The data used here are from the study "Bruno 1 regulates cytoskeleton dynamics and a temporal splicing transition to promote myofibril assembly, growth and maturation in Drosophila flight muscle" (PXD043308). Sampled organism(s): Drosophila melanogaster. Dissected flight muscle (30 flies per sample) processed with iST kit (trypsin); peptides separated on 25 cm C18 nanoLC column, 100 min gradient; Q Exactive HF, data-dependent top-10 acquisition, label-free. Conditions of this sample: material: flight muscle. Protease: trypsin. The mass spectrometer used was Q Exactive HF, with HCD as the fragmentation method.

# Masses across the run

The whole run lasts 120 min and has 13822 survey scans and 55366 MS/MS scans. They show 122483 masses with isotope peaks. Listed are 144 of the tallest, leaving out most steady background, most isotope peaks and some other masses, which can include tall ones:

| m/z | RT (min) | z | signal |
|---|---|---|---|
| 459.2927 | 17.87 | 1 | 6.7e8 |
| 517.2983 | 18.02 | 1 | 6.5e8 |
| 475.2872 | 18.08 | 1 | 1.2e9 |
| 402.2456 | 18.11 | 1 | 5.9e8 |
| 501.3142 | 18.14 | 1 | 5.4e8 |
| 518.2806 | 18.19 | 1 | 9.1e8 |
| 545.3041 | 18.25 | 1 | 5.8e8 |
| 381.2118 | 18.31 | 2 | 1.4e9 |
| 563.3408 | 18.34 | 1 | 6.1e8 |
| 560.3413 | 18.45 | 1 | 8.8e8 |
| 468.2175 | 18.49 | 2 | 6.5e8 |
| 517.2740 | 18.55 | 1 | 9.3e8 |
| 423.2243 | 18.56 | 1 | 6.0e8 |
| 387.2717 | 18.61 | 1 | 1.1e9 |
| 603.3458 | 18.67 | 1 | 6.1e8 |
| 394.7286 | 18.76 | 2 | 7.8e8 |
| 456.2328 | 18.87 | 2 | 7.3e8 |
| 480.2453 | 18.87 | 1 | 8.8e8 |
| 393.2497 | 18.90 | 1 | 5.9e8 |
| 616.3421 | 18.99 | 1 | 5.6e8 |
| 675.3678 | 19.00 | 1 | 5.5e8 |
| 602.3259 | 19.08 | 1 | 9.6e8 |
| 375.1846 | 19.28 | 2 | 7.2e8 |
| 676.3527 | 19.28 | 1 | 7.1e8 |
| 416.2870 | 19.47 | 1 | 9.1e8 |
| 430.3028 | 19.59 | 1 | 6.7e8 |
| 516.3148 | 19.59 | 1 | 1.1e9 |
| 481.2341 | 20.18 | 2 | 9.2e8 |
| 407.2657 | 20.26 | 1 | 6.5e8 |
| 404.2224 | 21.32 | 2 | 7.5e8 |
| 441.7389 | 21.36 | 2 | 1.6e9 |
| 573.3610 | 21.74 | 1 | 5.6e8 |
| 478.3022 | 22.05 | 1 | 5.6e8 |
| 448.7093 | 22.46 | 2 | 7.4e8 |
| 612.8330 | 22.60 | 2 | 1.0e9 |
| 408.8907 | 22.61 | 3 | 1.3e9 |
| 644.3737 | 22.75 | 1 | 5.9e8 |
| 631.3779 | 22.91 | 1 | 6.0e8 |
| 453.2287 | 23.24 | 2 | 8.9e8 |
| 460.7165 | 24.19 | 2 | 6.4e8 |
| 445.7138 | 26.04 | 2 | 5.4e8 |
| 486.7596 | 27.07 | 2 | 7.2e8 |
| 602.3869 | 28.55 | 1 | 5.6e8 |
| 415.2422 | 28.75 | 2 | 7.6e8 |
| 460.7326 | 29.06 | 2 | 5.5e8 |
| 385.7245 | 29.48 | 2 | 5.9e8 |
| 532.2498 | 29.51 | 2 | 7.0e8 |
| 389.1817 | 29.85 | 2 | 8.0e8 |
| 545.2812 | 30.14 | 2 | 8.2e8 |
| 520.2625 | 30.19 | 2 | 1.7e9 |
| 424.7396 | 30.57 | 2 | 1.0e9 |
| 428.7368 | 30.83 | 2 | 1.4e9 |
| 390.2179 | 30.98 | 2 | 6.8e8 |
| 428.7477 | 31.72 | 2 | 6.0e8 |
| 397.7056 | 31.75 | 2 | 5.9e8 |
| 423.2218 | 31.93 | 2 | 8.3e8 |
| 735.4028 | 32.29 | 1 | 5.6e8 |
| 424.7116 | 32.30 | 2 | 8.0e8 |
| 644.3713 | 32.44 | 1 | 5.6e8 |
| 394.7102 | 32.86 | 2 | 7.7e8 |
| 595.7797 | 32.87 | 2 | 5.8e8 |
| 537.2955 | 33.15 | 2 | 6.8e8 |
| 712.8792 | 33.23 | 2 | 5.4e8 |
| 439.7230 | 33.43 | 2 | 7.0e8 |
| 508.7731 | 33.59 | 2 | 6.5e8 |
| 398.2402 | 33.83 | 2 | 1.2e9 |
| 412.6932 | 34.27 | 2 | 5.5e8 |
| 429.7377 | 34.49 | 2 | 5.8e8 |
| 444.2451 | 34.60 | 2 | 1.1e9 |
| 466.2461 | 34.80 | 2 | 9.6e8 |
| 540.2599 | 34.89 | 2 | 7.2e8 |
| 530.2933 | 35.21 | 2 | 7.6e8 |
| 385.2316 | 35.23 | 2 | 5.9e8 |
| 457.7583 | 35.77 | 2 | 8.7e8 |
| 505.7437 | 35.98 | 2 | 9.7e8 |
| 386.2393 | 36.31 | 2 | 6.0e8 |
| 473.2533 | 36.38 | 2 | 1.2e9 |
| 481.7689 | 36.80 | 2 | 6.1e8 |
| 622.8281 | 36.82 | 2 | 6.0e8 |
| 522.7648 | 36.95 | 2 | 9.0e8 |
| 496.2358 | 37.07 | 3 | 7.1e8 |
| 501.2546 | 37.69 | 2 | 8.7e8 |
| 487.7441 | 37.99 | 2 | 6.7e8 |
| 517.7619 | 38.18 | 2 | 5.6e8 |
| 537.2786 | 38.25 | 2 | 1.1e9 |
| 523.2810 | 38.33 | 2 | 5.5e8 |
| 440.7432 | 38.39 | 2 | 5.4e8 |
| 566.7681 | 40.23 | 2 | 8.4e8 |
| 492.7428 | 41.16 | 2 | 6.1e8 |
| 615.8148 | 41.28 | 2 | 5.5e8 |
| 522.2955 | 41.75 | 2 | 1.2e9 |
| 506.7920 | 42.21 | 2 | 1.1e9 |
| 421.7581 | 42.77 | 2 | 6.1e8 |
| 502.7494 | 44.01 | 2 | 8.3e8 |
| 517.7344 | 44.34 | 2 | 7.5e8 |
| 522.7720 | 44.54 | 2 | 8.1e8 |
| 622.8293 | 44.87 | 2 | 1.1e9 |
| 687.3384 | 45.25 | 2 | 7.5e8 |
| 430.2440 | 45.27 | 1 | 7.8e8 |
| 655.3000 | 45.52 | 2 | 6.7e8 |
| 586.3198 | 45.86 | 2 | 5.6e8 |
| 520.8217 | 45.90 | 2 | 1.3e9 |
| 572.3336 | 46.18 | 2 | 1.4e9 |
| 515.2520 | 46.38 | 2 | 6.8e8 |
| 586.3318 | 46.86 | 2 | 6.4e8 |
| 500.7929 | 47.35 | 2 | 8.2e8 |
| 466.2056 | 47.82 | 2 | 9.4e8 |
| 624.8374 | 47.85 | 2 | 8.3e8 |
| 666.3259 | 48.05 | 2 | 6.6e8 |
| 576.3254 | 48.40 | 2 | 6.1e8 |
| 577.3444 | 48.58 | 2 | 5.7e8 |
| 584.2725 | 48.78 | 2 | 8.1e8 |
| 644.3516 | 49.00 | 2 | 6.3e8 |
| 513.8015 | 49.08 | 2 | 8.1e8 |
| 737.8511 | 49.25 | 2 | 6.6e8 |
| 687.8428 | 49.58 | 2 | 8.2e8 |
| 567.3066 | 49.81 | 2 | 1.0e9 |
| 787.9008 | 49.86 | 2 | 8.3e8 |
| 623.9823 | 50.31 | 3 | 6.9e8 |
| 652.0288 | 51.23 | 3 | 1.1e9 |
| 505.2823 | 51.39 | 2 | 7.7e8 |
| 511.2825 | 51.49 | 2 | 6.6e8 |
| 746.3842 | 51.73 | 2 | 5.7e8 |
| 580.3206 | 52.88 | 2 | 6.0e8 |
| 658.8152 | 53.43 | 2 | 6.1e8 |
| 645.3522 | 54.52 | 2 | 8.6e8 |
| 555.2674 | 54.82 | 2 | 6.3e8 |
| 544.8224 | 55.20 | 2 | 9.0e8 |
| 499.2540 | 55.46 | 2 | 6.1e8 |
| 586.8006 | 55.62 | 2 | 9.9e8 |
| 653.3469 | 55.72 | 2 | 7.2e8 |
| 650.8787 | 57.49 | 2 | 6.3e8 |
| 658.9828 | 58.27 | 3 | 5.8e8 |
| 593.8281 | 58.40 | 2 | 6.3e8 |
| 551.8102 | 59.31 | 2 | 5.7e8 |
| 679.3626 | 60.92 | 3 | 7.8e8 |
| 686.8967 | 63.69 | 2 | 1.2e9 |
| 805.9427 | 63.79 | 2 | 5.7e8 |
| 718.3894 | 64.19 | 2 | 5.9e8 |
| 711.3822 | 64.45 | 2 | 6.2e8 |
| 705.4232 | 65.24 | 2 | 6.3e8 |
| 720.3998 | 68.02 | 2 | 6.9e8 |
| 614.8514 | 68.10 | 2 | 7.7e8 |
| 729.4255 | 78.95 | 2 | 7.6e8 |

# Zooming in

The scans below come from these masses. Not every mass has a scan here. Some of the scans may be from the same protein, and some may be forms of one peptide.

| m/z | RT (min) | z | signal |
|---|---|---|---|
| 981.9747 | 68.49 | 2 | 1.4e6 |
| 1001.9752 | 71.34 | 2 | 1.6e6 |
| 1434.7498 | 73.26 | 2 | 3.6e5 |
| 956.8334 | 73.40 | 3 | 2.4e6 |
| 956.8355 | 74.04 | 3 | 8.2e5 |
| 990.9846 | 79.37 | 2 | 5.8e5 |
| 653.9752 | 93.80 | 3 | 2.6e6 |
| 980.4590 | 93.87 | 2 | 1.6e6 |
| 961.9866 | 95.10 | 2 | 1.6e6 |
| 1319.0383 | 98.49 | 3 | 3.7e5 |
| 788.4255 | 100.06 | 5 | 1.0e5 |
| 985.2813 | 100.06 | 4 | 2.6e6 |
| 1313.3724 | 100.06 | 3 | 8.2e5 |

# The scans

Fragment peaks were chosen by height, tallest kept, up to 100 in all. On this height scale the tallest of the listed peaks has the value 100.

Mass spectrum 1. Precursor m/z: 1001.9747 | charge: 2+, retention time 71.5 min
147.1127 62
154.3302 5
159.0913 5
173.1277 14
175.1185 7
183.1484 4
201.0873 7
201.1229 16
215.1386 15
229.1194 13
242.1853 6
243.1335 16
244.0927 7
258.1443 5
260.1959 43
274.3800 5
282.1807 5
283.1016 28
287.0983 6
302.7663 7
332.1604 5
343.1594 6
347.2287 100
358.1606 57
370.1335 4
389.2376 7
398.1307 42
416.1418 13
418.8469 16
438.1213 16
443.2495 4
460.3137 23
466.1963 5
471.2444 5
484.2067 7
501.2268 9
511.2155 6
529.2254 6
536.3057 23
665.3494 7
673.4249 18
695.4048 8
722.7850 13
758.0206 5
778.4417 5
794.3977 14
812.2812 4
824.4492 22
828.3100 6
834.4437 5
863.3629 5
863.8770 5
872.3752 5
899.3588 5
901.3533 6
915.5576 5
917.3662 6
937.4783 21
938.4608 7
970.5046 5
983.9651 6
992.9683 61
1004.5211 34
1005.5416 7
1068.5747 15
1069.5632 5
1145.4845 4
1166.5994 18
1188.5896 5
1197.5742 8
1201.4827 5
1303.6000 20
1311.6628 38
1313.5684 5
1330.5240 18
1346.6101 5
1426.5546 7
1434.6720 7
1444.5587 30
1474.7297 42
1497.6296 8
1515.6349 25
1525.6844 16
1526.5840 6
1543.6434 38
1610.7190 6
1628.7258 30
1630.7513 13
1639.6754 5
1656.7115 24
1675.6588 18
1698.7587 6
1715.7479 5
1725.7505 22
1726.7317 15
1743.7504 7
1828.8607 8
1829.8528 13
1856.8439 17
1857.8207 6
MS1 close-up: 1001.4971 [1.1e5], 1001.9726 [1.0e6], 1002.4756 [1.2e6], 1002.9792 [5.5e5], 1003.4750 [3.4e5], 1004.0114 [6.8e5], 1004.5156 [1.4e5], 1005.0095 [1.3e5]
Fragment assignments: 147.1127 is y1 | 173.1277 is int. IS-CO | 201.1229 is int. IS | 229.1194 is int. DL | 242.1853 is y2-H2O | 244.0927 is int. NE | 260.1959 is y2 | 283.1016 is b3-H2O | 287.0983 is int. GND | 343.1594 is int. NDL | 347.2287 is y3 | 398.1307 is b4-H2O | 416.1418 is b4 | 460.3137 is y4 | 501.2268 is a5 | 511.2155 is b5-H2O | 529.2254 is b5 | 673.4249 is y7 | 824.4492 is y8 | 917.3662 is b8-H2O | 992.9683 is precursor-H2O++ | 1068.5747 is y10 | 1311.6628 is y12 | 1330.5240 is b11 | 1426.5546 is b13-H2O | 1444.5587 is b13 | 1474.7297 is y13 | 1515.6349 is a14 | 1543.6434 is b14 | 1628.7258 is a15 | 1656.7115 is b15 | 1715.7479 is a16 | 1725.7505 is b16-H2O | 1726.7317 is b16-NH3 | 1743.7504 is b16 | 1856.8439 is b17
Sequence: EGNDLYNEMIEGGVISLK and a sodium ion in place of a proton (+21.982 Da), position not fixed by the fragments [fairly high, 90%]

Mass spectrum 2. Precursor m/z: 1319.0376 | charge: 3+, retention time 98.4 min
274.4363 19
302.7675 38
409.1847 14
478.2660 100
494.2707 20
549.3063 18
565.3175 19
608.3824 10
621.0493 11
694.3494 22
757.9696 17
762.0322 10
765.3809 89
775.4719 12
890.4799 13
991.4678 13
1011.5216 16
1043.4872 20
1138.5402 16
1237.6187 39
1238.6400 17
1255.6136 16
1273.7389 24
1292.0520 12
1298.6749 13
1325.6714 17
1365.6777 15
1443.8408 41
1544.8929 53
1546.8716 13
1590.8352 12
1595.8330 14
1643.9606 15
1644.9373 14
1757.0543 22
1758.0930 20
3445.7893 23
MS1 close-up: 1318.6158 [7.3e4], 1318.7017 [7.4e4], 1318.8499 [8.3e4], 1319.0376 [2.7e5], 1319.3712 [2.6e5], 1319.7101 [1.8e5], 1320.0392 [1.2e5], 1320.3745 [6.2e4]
Fragment assignments: 409.1847 is int. HAEA | 478.2660 is y4 | 494.2707 is b5 | 549.3063 is y5 | 565.3175 is b6 | 694.3494 is b7 | 765.3809 is b8 | 775.4719 is y7 | 991.4678 is b10 | 1138.5402 is b11 | 1237.6187 is b12 | 1365.6777 is b13 | 1590.8352 is b29++ | 1595.8330 is y28++ | 1644.9373 is y15
Sequence: TAAIHAEAPEFVQM[+15.9949]SVEQEILVTGIK[+58.0055]VVDLLAPYAK [very low, 35%]

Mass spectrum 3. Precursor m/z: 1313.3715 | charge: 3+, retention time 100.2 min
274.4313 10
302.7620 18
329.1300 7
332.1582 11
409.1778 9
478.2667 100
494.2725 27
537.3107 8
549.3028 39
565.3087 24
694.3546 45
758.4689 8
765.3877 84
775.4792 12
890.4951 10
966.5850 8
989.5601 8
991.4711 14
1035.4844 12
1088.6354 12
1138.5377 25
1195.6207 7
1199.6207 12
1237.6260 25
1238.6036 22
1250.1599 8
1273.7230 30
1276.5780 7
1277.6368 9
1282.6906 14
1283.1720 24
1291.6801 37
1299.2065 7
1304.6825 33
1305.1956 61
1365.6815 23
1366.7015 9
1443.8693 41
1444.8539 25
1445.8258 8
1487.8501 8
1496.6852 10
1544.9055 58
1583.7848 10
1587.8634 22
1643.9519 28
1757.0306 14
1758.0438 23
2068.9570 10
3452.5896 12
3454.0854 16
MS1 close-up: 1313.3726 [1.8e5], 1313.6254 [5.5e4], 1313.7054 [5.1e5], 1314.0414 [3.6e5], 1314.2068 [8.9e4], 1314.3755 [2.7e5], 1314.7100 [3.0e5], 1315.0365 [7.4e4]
Fragment assignments: 332.1582 is int. APY | 478.2667 is y4 | 494.2725 is b5 | 537.3107 is a6 | 549.3028 is y5 | 565.3087 is b6 | 694.3546 is b7 | 765.3877 is b8 | 775.4792 is y7 | 890.4951 is y8 | 989.5601 is y9 | 991.4711 is b10 | 1088.6354 is y10 | 1138.5377 is b11 | 1237.6260 is b12 | 1365.6815 is b13 | 1443.8693 is y13 | 1544.9055 is y14 | 1643.9519 is y15 | 1757.0306 is y16 | 1758.0438 is y16 13C | 2068.9570 is b19
Sequence: TAAIHAEAPEFVQMSVEQEILVTGIK[+57.0215]VVDLLAPYAK [medium, 70%]

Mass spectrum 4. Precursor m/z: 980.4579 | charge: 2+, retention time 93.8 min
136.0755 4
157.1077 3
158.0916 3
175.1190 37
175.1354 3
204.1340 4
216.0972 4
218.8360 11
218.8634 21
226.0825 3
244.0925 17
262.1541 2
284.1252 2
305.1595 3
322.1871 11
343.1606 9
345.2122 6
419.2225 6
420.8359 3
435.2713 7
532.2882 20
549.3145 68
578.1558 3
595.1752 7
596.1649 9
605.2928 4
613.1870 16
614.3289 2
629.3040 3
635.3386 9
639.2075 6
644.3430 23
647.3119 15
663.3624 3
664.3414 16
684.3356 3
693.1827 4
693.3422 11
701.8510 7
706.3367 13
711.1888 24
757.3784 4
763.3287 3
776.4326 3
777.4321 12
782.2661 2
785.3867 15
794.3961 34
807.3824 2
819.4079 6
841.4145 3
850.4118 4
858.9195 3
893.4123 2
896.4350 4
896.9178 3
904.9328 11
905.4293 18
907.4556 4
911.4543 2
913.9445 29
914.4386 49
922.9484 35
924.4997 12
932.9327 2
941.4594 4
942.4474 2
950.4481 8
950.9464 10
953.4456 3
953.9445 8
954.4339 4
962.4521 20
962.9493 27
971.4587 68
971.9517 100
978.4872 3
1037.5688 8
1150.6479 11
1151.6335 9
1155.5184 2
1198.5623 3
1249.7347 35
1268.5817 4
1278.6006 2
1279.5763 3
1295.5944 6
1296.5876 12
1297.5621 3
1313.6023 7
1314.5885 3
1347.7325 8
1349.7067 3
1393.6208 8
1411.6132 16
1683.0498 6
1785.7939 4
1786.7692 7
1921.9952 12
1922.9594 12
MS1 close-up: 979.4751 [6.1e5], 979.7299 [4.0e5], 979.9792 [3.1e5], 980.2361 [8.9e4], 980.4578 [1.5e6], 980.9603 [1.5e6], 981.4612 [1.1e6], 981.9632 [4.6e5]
Fragment assignments: 157.1077 is y1-H2O | 158.0916 is y1-NH3 | 175.1190 is y1 | 216.0972 is a2 | 226.0825 is b2-H2O | 244.0925 is b2 | 305.1595 is y2-NH3 | 322.1871 is y2 | 343.1606 is int. QDV | 435.2713 is y3 | 532.2882 is y4-NH3 | 549.3145 is y4 | 578.1558 is b5-H2O | 596.1649 is b5 | 647.3119 is y5-NH3 | 664.3414 is y5 | 693.1827 is b6-H2O | 711.1888 is b6 | 777.4321 is y6 | 850.4118 is y14-NH3++ | 858.9195 is y14++ | 907.4556 is y7-NH3 | 913.9445 is y15-H2O++ | 914.4386 is y15-NH3++ | 922.9484 is y15++ | 924.4997 is y7 | 971.4587 is precursor-H2O++ | 971.9517 is precursor-NH3++ | 1037.5688 is y8 | 1150.6479 is y9 | 1249.7347 is y10 | 1268.5817 is a11 | 1279.5763 is b11-NH3 | 1296.5876 is b11 | 1347.7325 is y11-NH3 | 1393.6208 is b12-H2O | 1411.6132 is b12 | 1785.7939 is b15
Sequence: DQEGQDVLLFIDNIFR with a calcium ion in place of two protons (+37.947 Da); the site is not settled [fairly high, 90%]

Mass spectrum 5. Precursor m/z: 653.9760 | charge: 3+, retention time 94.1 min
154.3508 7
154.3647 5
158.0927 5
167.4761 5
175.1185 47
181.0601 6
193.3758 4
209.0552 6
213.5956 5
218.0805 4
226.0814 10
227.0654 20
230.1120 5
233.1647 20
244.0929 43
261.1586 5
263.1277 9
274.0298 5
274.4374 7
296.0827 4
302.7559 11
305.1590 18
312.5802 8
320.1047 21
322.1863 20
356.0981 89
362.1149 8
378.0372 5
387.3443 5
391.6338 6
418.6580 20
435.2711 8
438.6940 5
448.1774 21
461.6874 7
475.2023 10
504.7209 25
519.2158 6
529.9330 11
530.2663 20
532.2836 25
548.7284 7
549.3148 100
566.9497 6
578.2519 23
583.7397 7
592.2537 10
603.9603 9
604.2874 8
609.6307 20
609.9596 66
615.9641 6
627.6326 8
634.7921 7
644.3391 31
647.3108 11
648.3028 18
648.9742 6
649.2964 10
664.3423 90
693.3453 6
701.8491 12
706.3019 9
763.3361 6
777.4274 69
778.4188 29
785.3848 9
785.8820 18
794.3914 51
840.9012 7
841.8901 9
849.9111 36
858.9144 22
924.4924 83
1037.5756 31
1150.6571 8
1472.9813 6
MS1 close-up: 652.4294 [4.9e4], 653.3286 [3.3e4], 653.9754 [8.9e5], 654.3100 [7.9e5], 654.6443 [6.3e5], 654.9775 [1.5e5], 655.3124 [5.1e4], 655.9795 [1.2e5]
Same neutral mass as scan 4, in a different charge state and at about the same time. A modification may sit on another residue here, which would move the fragments between the two sites. Recurring here: scan 4's y3, y4, y5, y6, y7, y8, y9 and y14++.
Fragment assignments: 158.0927 is y1-NH3 | 175.1185 is y1 | 226.0814 is b2-H2O | 227.0654 is b2-NH3 | 233.1647 is int. LF-CO | 244.0929 is b2 | 261.1586 is int. LF | 305.1590 is y2-NH3 | 322.1863 is y2 | 435.2711 is y3 | 529.9330 is y13+++ | 530.2663 is y13+++ 13C | 532.2836 is y4-NH3 | 549.3148 is y4 | 647.3108 is y5-NH3 | 648.3028 is precursor-NH3+++ | 664.3423 is y5 | 693.3453 is y11-NH3++ | 701.8491 is y11++ | 777.4274 is y6 | 785.3848 is y13-H2O++ | 785.8820 is y13-NH3++ | 794.3914 is y13++ | 849.9111 is y14-H2O++ | 858.9144 is y14++ | 924.4924 is y7 | 1037.5756 is y8 | 1150.6571 is y9
Sequence: DQEGQDVLLFIDNIFR and a calcium ion in place of two protons (+37.947 Da), position not fixed by the fragments [fairly high, 90%]

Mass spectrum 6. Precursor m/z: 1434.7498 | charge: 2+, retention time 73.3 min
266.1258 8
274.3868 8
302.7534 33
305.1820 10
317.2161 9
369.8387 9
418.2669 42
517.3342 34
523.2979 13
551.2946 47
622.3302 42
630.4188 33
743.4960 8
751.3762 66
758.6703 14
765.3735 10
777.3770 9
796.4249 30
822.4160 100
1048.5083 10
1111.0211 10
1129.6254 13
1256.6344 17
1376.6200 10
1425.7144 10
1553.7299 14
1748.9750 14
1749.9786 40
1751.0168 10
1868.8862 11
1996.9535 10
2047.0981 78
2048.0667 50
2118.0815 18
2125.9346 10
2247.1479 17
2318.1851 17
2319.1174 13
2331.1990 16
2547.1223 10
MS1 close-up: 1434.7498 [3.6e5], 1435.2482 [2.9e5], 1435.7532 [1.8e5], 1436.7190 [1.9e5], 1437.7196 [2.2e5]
Fragment assignments: 266.1258 is int. H[+57.0215]A | 317.2161 is y3 | 418.2669 is y4 | 517.3342 is y5 | 523.2979 is a5 | 551.2946 is b5 | 622.3302 is b6 | 630.4188 is y6 | 743.4960 is y7 | 751.3762 is b7 | 777.3770 is b14++ | 822.4160 is b8 | 1048.5083 is b10 | 1111.0211 is b20-H2O++ | 1129.6254 is y10 | 1256.6344 is y22++ | 1425.7144 is precursor-H2O++ | 1553.7299 is b14 | 1868.8862 is b17 | 1996.9535 is b18 | 2047.0981 is y18 | 2118.0815 is y19 | 2247.1479 is y20 | 2318.1851 is y21
Sequence: TAAIH[+57.0215]AEAPEFVQMSVEQEILVTGIK [medium, 75%]

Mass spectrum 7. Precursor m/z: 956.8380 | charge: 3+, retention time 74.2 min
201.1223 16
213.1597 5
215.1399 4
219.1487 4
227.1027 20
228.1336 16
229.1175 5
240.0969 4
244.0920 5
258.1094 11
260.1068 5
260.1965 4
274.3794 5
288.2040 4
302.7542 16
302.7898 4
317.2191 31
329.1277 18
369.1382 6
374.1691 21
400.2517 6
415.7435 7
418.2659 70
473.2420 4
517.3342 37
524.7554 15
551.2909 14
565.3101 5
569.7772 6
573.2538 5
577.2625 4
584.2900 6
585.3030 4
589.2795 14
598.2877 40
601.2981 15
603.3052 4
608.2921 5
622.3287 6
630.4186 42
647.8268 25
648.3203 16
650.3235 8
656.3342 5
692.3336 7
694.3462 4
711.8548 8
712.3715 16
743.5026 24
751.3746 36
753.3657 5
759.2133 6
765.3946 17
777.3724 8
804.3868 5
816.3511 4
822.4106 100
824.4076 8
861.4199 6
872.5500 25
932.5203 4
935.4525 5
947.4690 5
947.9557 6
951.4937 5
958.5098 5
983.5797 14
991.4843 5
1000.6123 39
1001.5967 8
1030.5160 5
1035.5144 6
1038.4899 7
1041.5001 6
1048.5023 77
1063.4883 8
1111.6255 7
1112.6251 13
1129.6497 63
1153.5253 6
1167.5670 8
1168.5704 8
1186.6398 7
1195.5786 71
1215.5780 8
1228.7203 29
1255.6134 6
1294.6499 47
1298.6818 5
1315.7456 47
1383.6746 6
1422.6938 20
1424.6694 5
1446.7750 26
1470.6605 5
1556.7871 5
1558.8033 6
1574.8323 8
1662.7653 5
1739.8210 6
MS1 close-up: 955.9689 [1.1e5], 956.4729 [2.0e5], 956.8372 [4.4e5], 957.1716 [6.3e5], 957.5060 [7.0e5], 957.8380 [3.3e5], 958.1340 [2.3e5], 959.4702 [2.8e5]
Fragment assignments: 201.1223 is y4-NH3++ | 213.1597 is int. LV | 227.1027 is int. PE | 228.1336 is int. VQ | 229.1175 is int. VE | 240.0969 is int. EQ-H2O | 258.1094 is int. EQ | 260.1068 is int. QM | 260.1965 is y2 | 317.2191 is y3 | 374.1691 is int. PEF | 400.2517 is y4-H2O | 418.2659 is y4 | 473.2420 is int. PEFV | 517.3342 is y5 | 524.7554 is b10++ | 551.2909 is b5 | 589.2795 is b11-H2O++ | 598.2877 is b11++ | 601.2981 is int. PEFVQ | 622.3287 is b6 | 630.4186 is y6 | 647.8268 is b12++ | 711.8548 is b13++ | 743.5026 is y7 | 751.3746 is b7 | 777.3724 is b14++ | 804.3868 is b8-H2O | 822.4106 is b8 | 861.4199 is b16-H2O++ | 872.5500 is y8 | 983.5797 is y9-NH3 | 1000.6123 is y9 | 1048.5023 is b10 | 1063.4883 is b19++ | 1111.6255 is y10-H2O | 1112.6251 is y10-NH3 | 1129.6497 is y10 | 1167.5670 is b21-H2O++ | 1195.5786 is b11 | 1228.7203 is y11 | 1294.6499 is b12 | 1315.7456 is y12 | 1422.6938 is b13 | 1446.7750 is y13 | 1574.8323 is y14 | 1739.8210 is b16
Sequence: TAAIH[+57.0215]AEAPEFVQMSVEQEILVTGIK [medium, 70%]

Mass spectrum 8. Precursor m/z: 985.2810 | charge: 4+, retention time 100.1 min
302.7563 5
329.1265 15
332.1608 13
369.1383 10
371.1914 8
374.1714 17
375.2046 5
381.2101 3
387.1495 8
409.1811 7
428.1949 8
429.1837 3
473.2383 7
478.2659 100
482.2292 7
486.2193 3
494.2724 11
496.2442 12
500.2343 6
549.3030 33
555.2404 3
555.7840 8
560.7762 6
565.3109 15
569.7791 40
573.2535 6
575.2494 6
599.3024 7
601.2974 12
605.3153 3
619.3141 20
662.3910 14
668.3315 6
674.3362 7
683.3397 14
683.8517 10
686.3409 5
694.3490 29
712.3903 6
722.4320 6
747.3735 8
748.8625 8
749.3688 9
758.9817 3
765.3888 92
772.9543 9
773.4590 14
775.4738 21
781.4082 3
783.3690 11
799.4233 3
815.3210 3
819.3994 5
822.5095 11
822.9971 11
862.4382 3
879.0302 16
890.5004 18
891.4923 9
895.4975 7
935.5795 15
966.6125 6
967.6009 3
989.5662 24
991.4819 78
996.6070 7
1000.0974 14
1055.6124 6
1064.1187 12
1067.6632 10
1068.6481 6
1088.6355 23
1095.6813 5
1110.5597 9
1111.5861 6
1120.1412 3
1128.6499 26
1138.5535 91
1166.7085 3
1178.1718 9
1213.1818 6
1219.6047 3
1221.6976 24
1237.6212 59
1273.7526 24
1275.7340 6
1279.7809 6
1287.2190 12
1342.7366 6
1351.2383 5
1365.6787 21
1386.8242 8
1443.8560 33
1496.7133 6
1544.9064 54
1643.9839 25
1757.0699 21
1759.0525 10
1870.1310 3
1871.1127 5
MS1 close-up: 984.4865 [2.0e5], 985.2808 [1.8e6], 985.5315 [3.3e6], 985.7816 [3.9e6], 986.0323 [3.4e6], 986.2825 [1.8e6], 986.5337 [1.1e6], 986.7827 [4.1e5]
Fragment assignments: 332.1608 is int. APY | 369.1383 is int. EQE-H2O | 371.1914 is int. QEI | 374.1714 is int. PEF | 375.2046 is int. FVQ | 381.2101 is y3 | 387.1495 is int. EQE | 409.1811 is int. HAEA | 473.2383 is int. PEFV | 478.2659 is y4 | 486.2193 is int. VEQE | 494.2724 is b5 | 496.2442 is b10++ | 500.2343 is int. EQEI | 549.3030 is y5 | 560.7762 is b11-H2O++ | 565.3109 is b6 | 569.7791 is b11++ | 601.2974 is int. PEFVQ | 619.3141 is b12++ | 662.3910 is y6 | 674.3362 is b13-H2O++ | 683.3397 is b13++ | 694.3490 is b7 | 722.4320 is y13++ | 747.3735 is b8-H2O | 748.8625 is b14++ | 749.3688 is b14++ 13C | 765.3888 is b8 | 772.9543 is y14++ | 773.4590 is y14++ 13C | 775.4738 is y7 | 783.3690 is b15-H2O++ | 862.4382 is b9 | 879.0302 is y16++ | 890.5004 is y8 | 935.5795 is y17++ | 989.5662 is y9 | 991.4819 is b10 | 1000.0974 is y18++ | 1055.6124 is y19-NH3++ | 1064.1187 is y19++ | 1088.6355 is y10 | 1110.5597 is a11 | 1120.1412 is y20-NH3++ | 1128.6499 is y20++ | 1138.5535 is b11 | 1178.1718 is y21++ | 1213.1818 is y22-NH3++ | 1219.6047 is b12-H2O | 1221.6976 is y22++ | 1237.6212 is b12 | 1273.7526 is y11 | 1287.2190 is y23++ | 1342.7366 is y24-NH3++ | 1351.2383 is y24++ | 1365.6787 is b13 | 1386.8242 is y12 | 1443.8560 is y13 | 1496.7133 is b14 | 1544.9064 is y14 | 1643.9839 is y15 | 1757.0699 is y16 | 1870.1310 is y17
Sequence: TAAIHAEAPEFVQMSVEQEILVTGIK[+57.0215]VVDLLAPYAK [fairly high, 90%]

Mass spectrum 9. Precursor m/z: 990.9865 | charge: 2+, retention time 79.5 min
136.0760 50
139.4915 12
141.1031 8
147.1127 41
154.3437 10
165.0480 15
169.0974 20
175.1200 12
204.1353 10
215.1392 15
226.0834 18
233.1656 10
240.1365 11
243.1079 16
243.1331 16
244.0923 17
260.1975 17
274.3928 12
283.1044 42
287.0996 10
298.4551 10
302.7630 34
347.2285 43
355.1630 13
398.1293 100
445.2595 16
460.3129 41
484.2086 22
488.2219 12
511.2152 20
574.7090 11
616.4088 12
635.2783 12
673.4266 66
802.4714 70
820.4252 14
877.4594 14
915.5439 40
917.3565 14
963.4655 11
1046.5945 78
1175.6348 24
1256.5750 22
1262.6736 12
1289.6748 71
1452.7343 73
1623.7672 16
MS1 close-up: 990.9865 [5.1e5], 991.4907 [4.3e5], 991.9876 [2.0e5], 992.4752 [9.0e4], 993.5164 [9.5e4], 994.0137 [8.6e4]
Compared with scan 1, the neutral mass is about 21.98 Da lighter. Shared peaks include that scan's y1, y2, y3, y4 and y7. Moved by the same mass: that scan's y8 to 802.4714, y10 to 1046.5945, y12 to 1289.6748, y13 to 1452.7343.
Fragment assignments: 136.0760 is imm Y | 147.1127 is y1 | 215.1392 is int. IE-CO | 226.0834 is int. NE-H2O | 243.1331 is int. IE | 244.0923 is int. NE | 260.1975 is y2 | 283.1044 is b3-H2O | 287.0996 is int. GND | 347.2285 is y3 | 398.1293 is b4-H2O | 460.3129 is y4 | 511.2152 is b5-H2O | 616.4088 is y6 | 673.4266 is y7 | 802.4714 is y8 | 915.5439 is y9 | 917.3565 is b8-H2O | 1046.5945 is y10 | 1175.6348 is y11 | 1289.6748 is y12 | 1452.7343 is y13
Sequence: EGNDLYNEMIEGGVISLK [fairly high, 95%]

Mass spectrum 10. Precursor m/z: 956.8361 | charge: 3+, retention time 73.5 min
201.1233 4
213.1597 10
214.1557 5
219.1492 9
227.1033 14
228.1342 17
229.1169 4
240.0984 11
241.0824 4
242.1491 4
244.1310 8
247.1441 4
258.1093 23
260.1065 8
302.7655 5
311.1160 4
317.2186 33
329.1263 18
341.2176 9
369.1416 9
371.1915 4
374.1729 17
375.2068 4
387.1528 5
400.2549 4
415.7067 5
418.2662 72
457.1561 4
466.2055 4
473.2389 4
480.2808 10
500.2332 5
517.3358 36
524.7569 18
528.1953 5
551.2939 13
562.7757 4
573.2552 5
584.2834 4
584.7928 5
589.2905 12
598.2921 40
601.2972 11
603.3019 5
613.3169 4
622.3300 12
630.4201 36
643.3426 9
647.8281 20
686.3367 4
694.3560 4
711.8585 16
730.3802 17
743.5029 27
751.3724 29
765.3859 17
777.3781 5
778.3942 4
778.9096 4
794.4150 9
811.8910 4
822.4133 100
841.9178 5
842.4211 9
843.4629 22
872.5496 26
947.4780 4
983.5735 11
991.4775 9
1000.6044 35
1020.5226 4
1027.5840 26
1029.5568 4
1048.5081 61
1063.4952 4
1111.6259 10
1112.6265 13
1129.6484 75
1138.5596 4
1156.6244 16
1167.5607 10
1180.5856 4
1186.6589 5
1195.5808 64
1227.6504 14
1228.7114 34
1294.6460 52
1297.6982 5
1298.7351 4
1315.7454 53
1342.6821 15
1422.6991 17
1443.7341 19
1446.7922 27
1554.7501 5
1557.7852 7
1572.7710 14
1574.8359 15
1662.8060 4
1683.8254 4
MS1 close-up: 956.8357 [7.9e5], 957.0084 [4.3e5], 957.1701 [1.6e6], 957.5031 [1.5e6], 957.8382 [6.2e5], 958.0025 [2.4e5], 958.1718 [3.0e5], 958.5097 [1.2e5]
Fragment assignments: 201.1233 is y4-NH3++ | 213.1597 is int. LV | 219.1492 is int. FV-CO | 227.1033 is int. PE | 228.1342 is int. VQ | 229.1169 is int. VE | 240.0984 is int. EQ-H2O | 244.1310 is b3 | 247.1441 is int. FV | 258.1093 is int. EQ | 260.1065 is int. QM | 317.2186 is y3 | 369.1416 is int. EQE-H2O | 371.1915 is int. QEI | 374.1729 is int. PEF | 387.1528 is int. EQE | 400.2549 is y4-H2O | 418.2662 is y4 | 466.2055 is int. H[+57.0215]AEA | 473.2389 is int. PEFV | 500.2332 is int. EQEI | 517.3358 is y5 | 524.7569 is b10++ | 551.2939 is b5 | 589.2905 is b11-H2O++ | 598.2921 is b11++ | 601.2972 is int. PEFVQ | 622.3300 is b6 | 630.4201 is y6 | 647.8281 is b12++ | 711.8585 is b13++ | 743.5029 is y7 | 751.3724 is b7 | 777.3781 is b14++ | 794.4150 is a8 | 811.8910 is b15-H2O++ | 822.4133 is b8 | 872.5496 is y8 | 983.5735 is y9-NH3 | 1000.6044 is y9 | 1048.5081 is b10 | 1063.4952 is b19++ | 1111.6259 is y10-H2O | 1112.6265 is y10-NH3 | 1129.6484 is y10 | 1195.5808 is b11 | 1228.7114 is y11 | 1294.6460 is b12 | 1298.7351 is y12-NH3 | 1315.7454 is y12 | 1422.6991 is b13 | 1446.7922 is y13 | 1574.8359 is y14
Sequence: TAAIH[+57.0215]AEAPEFVQMSVEQEILVTGIK [medium, 75%]

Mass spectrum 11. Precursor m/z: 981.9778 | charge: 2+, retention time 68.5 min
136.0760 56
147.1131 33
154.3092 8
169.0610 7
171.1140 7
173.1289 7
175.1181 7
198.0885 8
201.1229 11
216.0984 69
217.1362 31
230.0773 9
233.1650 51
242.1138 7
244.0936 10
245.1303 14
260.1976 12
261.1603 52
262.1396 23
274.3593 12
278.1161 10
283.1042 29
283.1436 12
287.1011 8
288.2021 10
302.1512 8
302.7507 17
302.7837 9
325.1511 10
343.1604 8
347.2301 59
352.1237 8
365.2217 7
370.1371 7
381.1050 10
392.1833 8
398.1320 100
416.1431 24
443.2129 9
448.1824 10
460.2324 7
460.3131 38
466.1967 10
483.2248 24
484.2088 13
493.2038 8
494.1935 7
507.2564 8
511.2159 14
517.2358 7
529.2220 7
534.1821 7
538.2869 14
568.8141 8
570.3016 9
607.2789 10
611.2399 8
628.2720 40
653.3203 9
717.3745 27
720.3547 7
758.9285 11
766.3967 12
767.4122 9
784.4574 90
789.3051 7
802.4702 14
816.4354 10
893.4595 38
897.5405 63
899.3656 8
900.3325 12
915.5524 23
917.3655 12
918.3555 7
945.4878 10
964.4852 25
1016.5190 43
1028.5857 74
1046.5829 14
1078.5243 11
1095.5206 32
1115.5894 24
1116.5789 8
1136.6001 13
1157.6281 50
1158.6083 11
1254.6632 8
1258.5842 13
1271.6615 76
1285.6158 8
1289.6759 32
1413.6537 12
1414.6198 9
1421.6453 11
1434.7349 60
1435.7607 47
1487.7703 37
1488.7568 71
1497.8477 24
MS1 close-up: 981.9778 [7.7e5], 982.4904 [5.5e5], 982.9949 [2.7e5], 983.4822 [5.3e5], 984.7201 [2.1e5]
Fragment assignments: 136.0760 is imm Y | 147.1131 is y1 | 169.0610 is b2-H2O | 260.1976 is y2 | 283.1042 is b3-H2O | 287.1011 is int. GND | 325.1511 is int. E[-18.0106]GGV | 343.1604 is int. NDL | 347.2301 is y3 | 392.1833 is int. DLY | 398.1320 is b4-H2O | 416.1431 is b4 | 460.3131 is y4 | 511.2159 is b5-H2O | 529.2220 is b5 | 784.4574 is y8 | 789.3051 is b7-NH3 | 897.5405 is y9 | 917.3655 is b8-H2O | 918.3555 is b8-NH3 | 1028.5857 is y10 | 1157.6281 is y11 | 1271.6615 is y12 | 1434.7349 is y13
Sequence: EGNDLYNEMIE[-18.0106]GGVISLK [low, 45%]; alternatively EGNDLYNE[-18.0106]MIEGGVISLK [low, 40%]
Localization is not certain.

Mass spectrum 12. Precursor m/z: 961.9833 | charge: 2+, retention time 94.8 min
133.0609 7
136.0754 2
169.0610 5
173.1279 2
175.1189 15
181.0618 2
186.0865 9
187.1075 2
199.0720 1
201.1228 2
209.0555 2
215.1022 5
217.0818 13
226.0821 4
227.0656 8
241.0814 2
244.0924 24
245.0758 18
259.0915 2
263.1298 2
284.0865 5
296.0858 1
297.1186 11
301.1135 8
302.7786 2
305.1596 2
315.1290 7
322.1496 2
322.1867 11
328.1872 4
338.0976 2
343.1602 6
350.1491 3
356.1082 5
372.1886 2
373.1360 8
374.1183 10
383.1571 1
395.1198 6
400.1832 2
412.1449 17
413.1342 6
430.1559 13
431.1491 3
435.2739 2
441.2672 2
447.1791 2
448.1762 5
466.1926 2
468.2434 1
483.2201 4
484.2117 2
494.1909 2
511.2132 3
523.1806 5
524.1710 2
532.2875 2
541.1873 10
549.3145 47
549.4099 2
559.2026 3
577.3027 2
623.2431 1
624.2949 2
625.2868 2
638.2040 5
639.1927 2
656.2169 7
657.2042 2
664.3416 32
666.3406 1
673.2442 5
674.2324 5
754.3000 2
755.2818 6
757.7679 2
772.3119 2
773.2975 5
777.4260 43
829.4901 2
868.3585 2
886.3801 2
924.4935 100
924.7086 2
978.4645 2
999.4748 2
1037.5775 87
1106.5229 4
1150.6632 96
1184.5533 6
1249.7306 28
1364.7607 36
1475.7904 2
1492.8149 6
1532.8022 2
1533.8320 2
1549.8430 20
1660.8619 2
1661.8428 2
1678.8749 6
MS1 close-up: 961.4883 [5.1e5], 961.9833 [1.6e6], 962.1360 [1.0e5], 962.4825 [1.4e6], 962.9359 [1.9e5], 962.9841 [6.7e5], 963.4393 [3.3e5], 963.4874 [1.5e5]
Fragment assignments: 175.1189 is y1 | 186.0865 is int. GQ | 187.1075 is int. DV-CO | 215.1022 is int. DV | 226.0821 is b2-H2O | 227.0656 is b2-NH3 | 244.0924 is b2 | 297.1186 is int. QEG-H2O | 301.1135 is int. GQD | 305.1596 is y2-NH3 | 315.1290 is int. QEG | 322.1867 is y2 | 328.1872 is int. DVL | 343.1602 is int. QDV | 356.1082 is b3-NH3 | 373.1360 is b3 | 400.1832 is int. GQDV | 412.1449 is b4-H2O | 413.1342 is b4-NH3 | 430.1559 is b4 | 435.2739 is y3 | 532.2875 is y4-NH3 | 541.1873 is b5-NH3 | 549.3145 is y4 | 656.2169 is b6-NH3 | 664.3416 is y5 | 673.2442 is b6 | 754.3000 is b7-H2O | 755.2818 is b7-NH3 | 772.3119 is b7 | 777.4260 is y6 | 924.4935 is y7 | 1037.5775 is y8 | 1150.6632 is y9 | 1249.7306 is y10 | 1364.7607 is y11 | 1475.7904 is y12-NH3 | 1492.8149 is y12 | 1532.8022 is y13-NH3 | 1549.8430 is y13 | 1660.8619 is y14-H2O | 1661.8428 is y14-NH3 | 1678.8749 is y14
Sequence: DQEGQDVLLFIDNIFR as its M+1 isotope [low, 45%]; alternatively DQ[+0.9840]EGQDVLLFIDNIFR [low, 40%]
Deamidation and a 13C precursor both add about 1 Da.

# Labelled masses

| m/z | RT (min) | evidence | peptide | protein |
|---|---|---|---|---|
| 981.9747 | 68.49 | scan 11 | EGNDLYNEMIE[-18.0106]GGVISLK (site uncertain) | ATPsynbeta |
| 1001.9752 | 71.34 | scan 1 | EGNDLYNEMIEGGVISLK plus a sodium ion in place of a proton (+21.982 Da), site not determined | ATPsynbeta |
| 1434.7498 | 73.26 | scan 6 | TAAIH[+57.0215]AEAPEFVQMSVEQEILVTGIK (uncertain) | ATPsynbeta, if the peptide is right |
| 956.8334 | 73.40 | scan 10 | TAAIH[+57.0215]AEAPEFVQMSVEQEILVTGIK (uncertain) | ATPsynbeta, if the peptide is right |
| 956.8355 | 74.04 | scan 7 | TAAIH[+57.0215]AEAPEFVQMSVEQEILVTGIK (uncertain) | ATPsynbeta, if the peptide is right |
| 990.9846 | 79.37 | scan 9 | EGNDLYNEMIEGGVISLK | ATPsynbeta |
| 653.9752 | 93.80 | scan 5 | DQEGQDVLLFIDNIFR plus a calcium ion in place of two protons (+37.947 Da), site not determined | ATPsynbeta |
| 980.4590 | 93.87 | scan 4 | DQEGQDVLLFIDNIFR with a calcium ion in place of two protons (+37.947 Da) (unlocalised) | ATPsynbeta |
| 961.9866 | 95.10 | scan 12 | DQEGQDVLLFIDNIFR as its M+1 isotope (uncertain) | ATPsynbeta |
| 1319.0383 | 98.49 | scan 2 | TAAIHAEAPEFVQM[+15.9949]SVEQEILVTGIK[+58.0055]VVDLLAPYAK (only a guess) | ATPsynbeta, if the peptide is right |
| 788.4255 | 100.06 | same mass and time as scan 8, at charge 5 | TAAIHAEAPEFVQMSVEQEILVTGIK[+57.0215]VVDLLAPYAK | ATPsynbeta |
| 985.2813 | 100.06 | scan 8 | TAAIHAEAPEFVQMSVEQEILVTGIK[+57.0215]VVDLLAPYAK | ATPsynbeta |
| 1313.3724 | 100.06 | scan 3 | TAAIHAEAPEFVQMSVEQEILVTGIK[+57.0215]VVDLLAPYAK (uncertain) | ATPsynbeta, if the peptide is right |

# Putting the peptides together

- Scans 1, 4, 5, 8, 9, 11 and 12: 3 peptides of ATP synthase subunit beta, mitochondrial (ATPsynbeta, Q05825). These scans cover residues 140-175, 219-236 and 272-287 of its 505 residues. Scans 2, 3, 6, 7 and 10 may belong here too.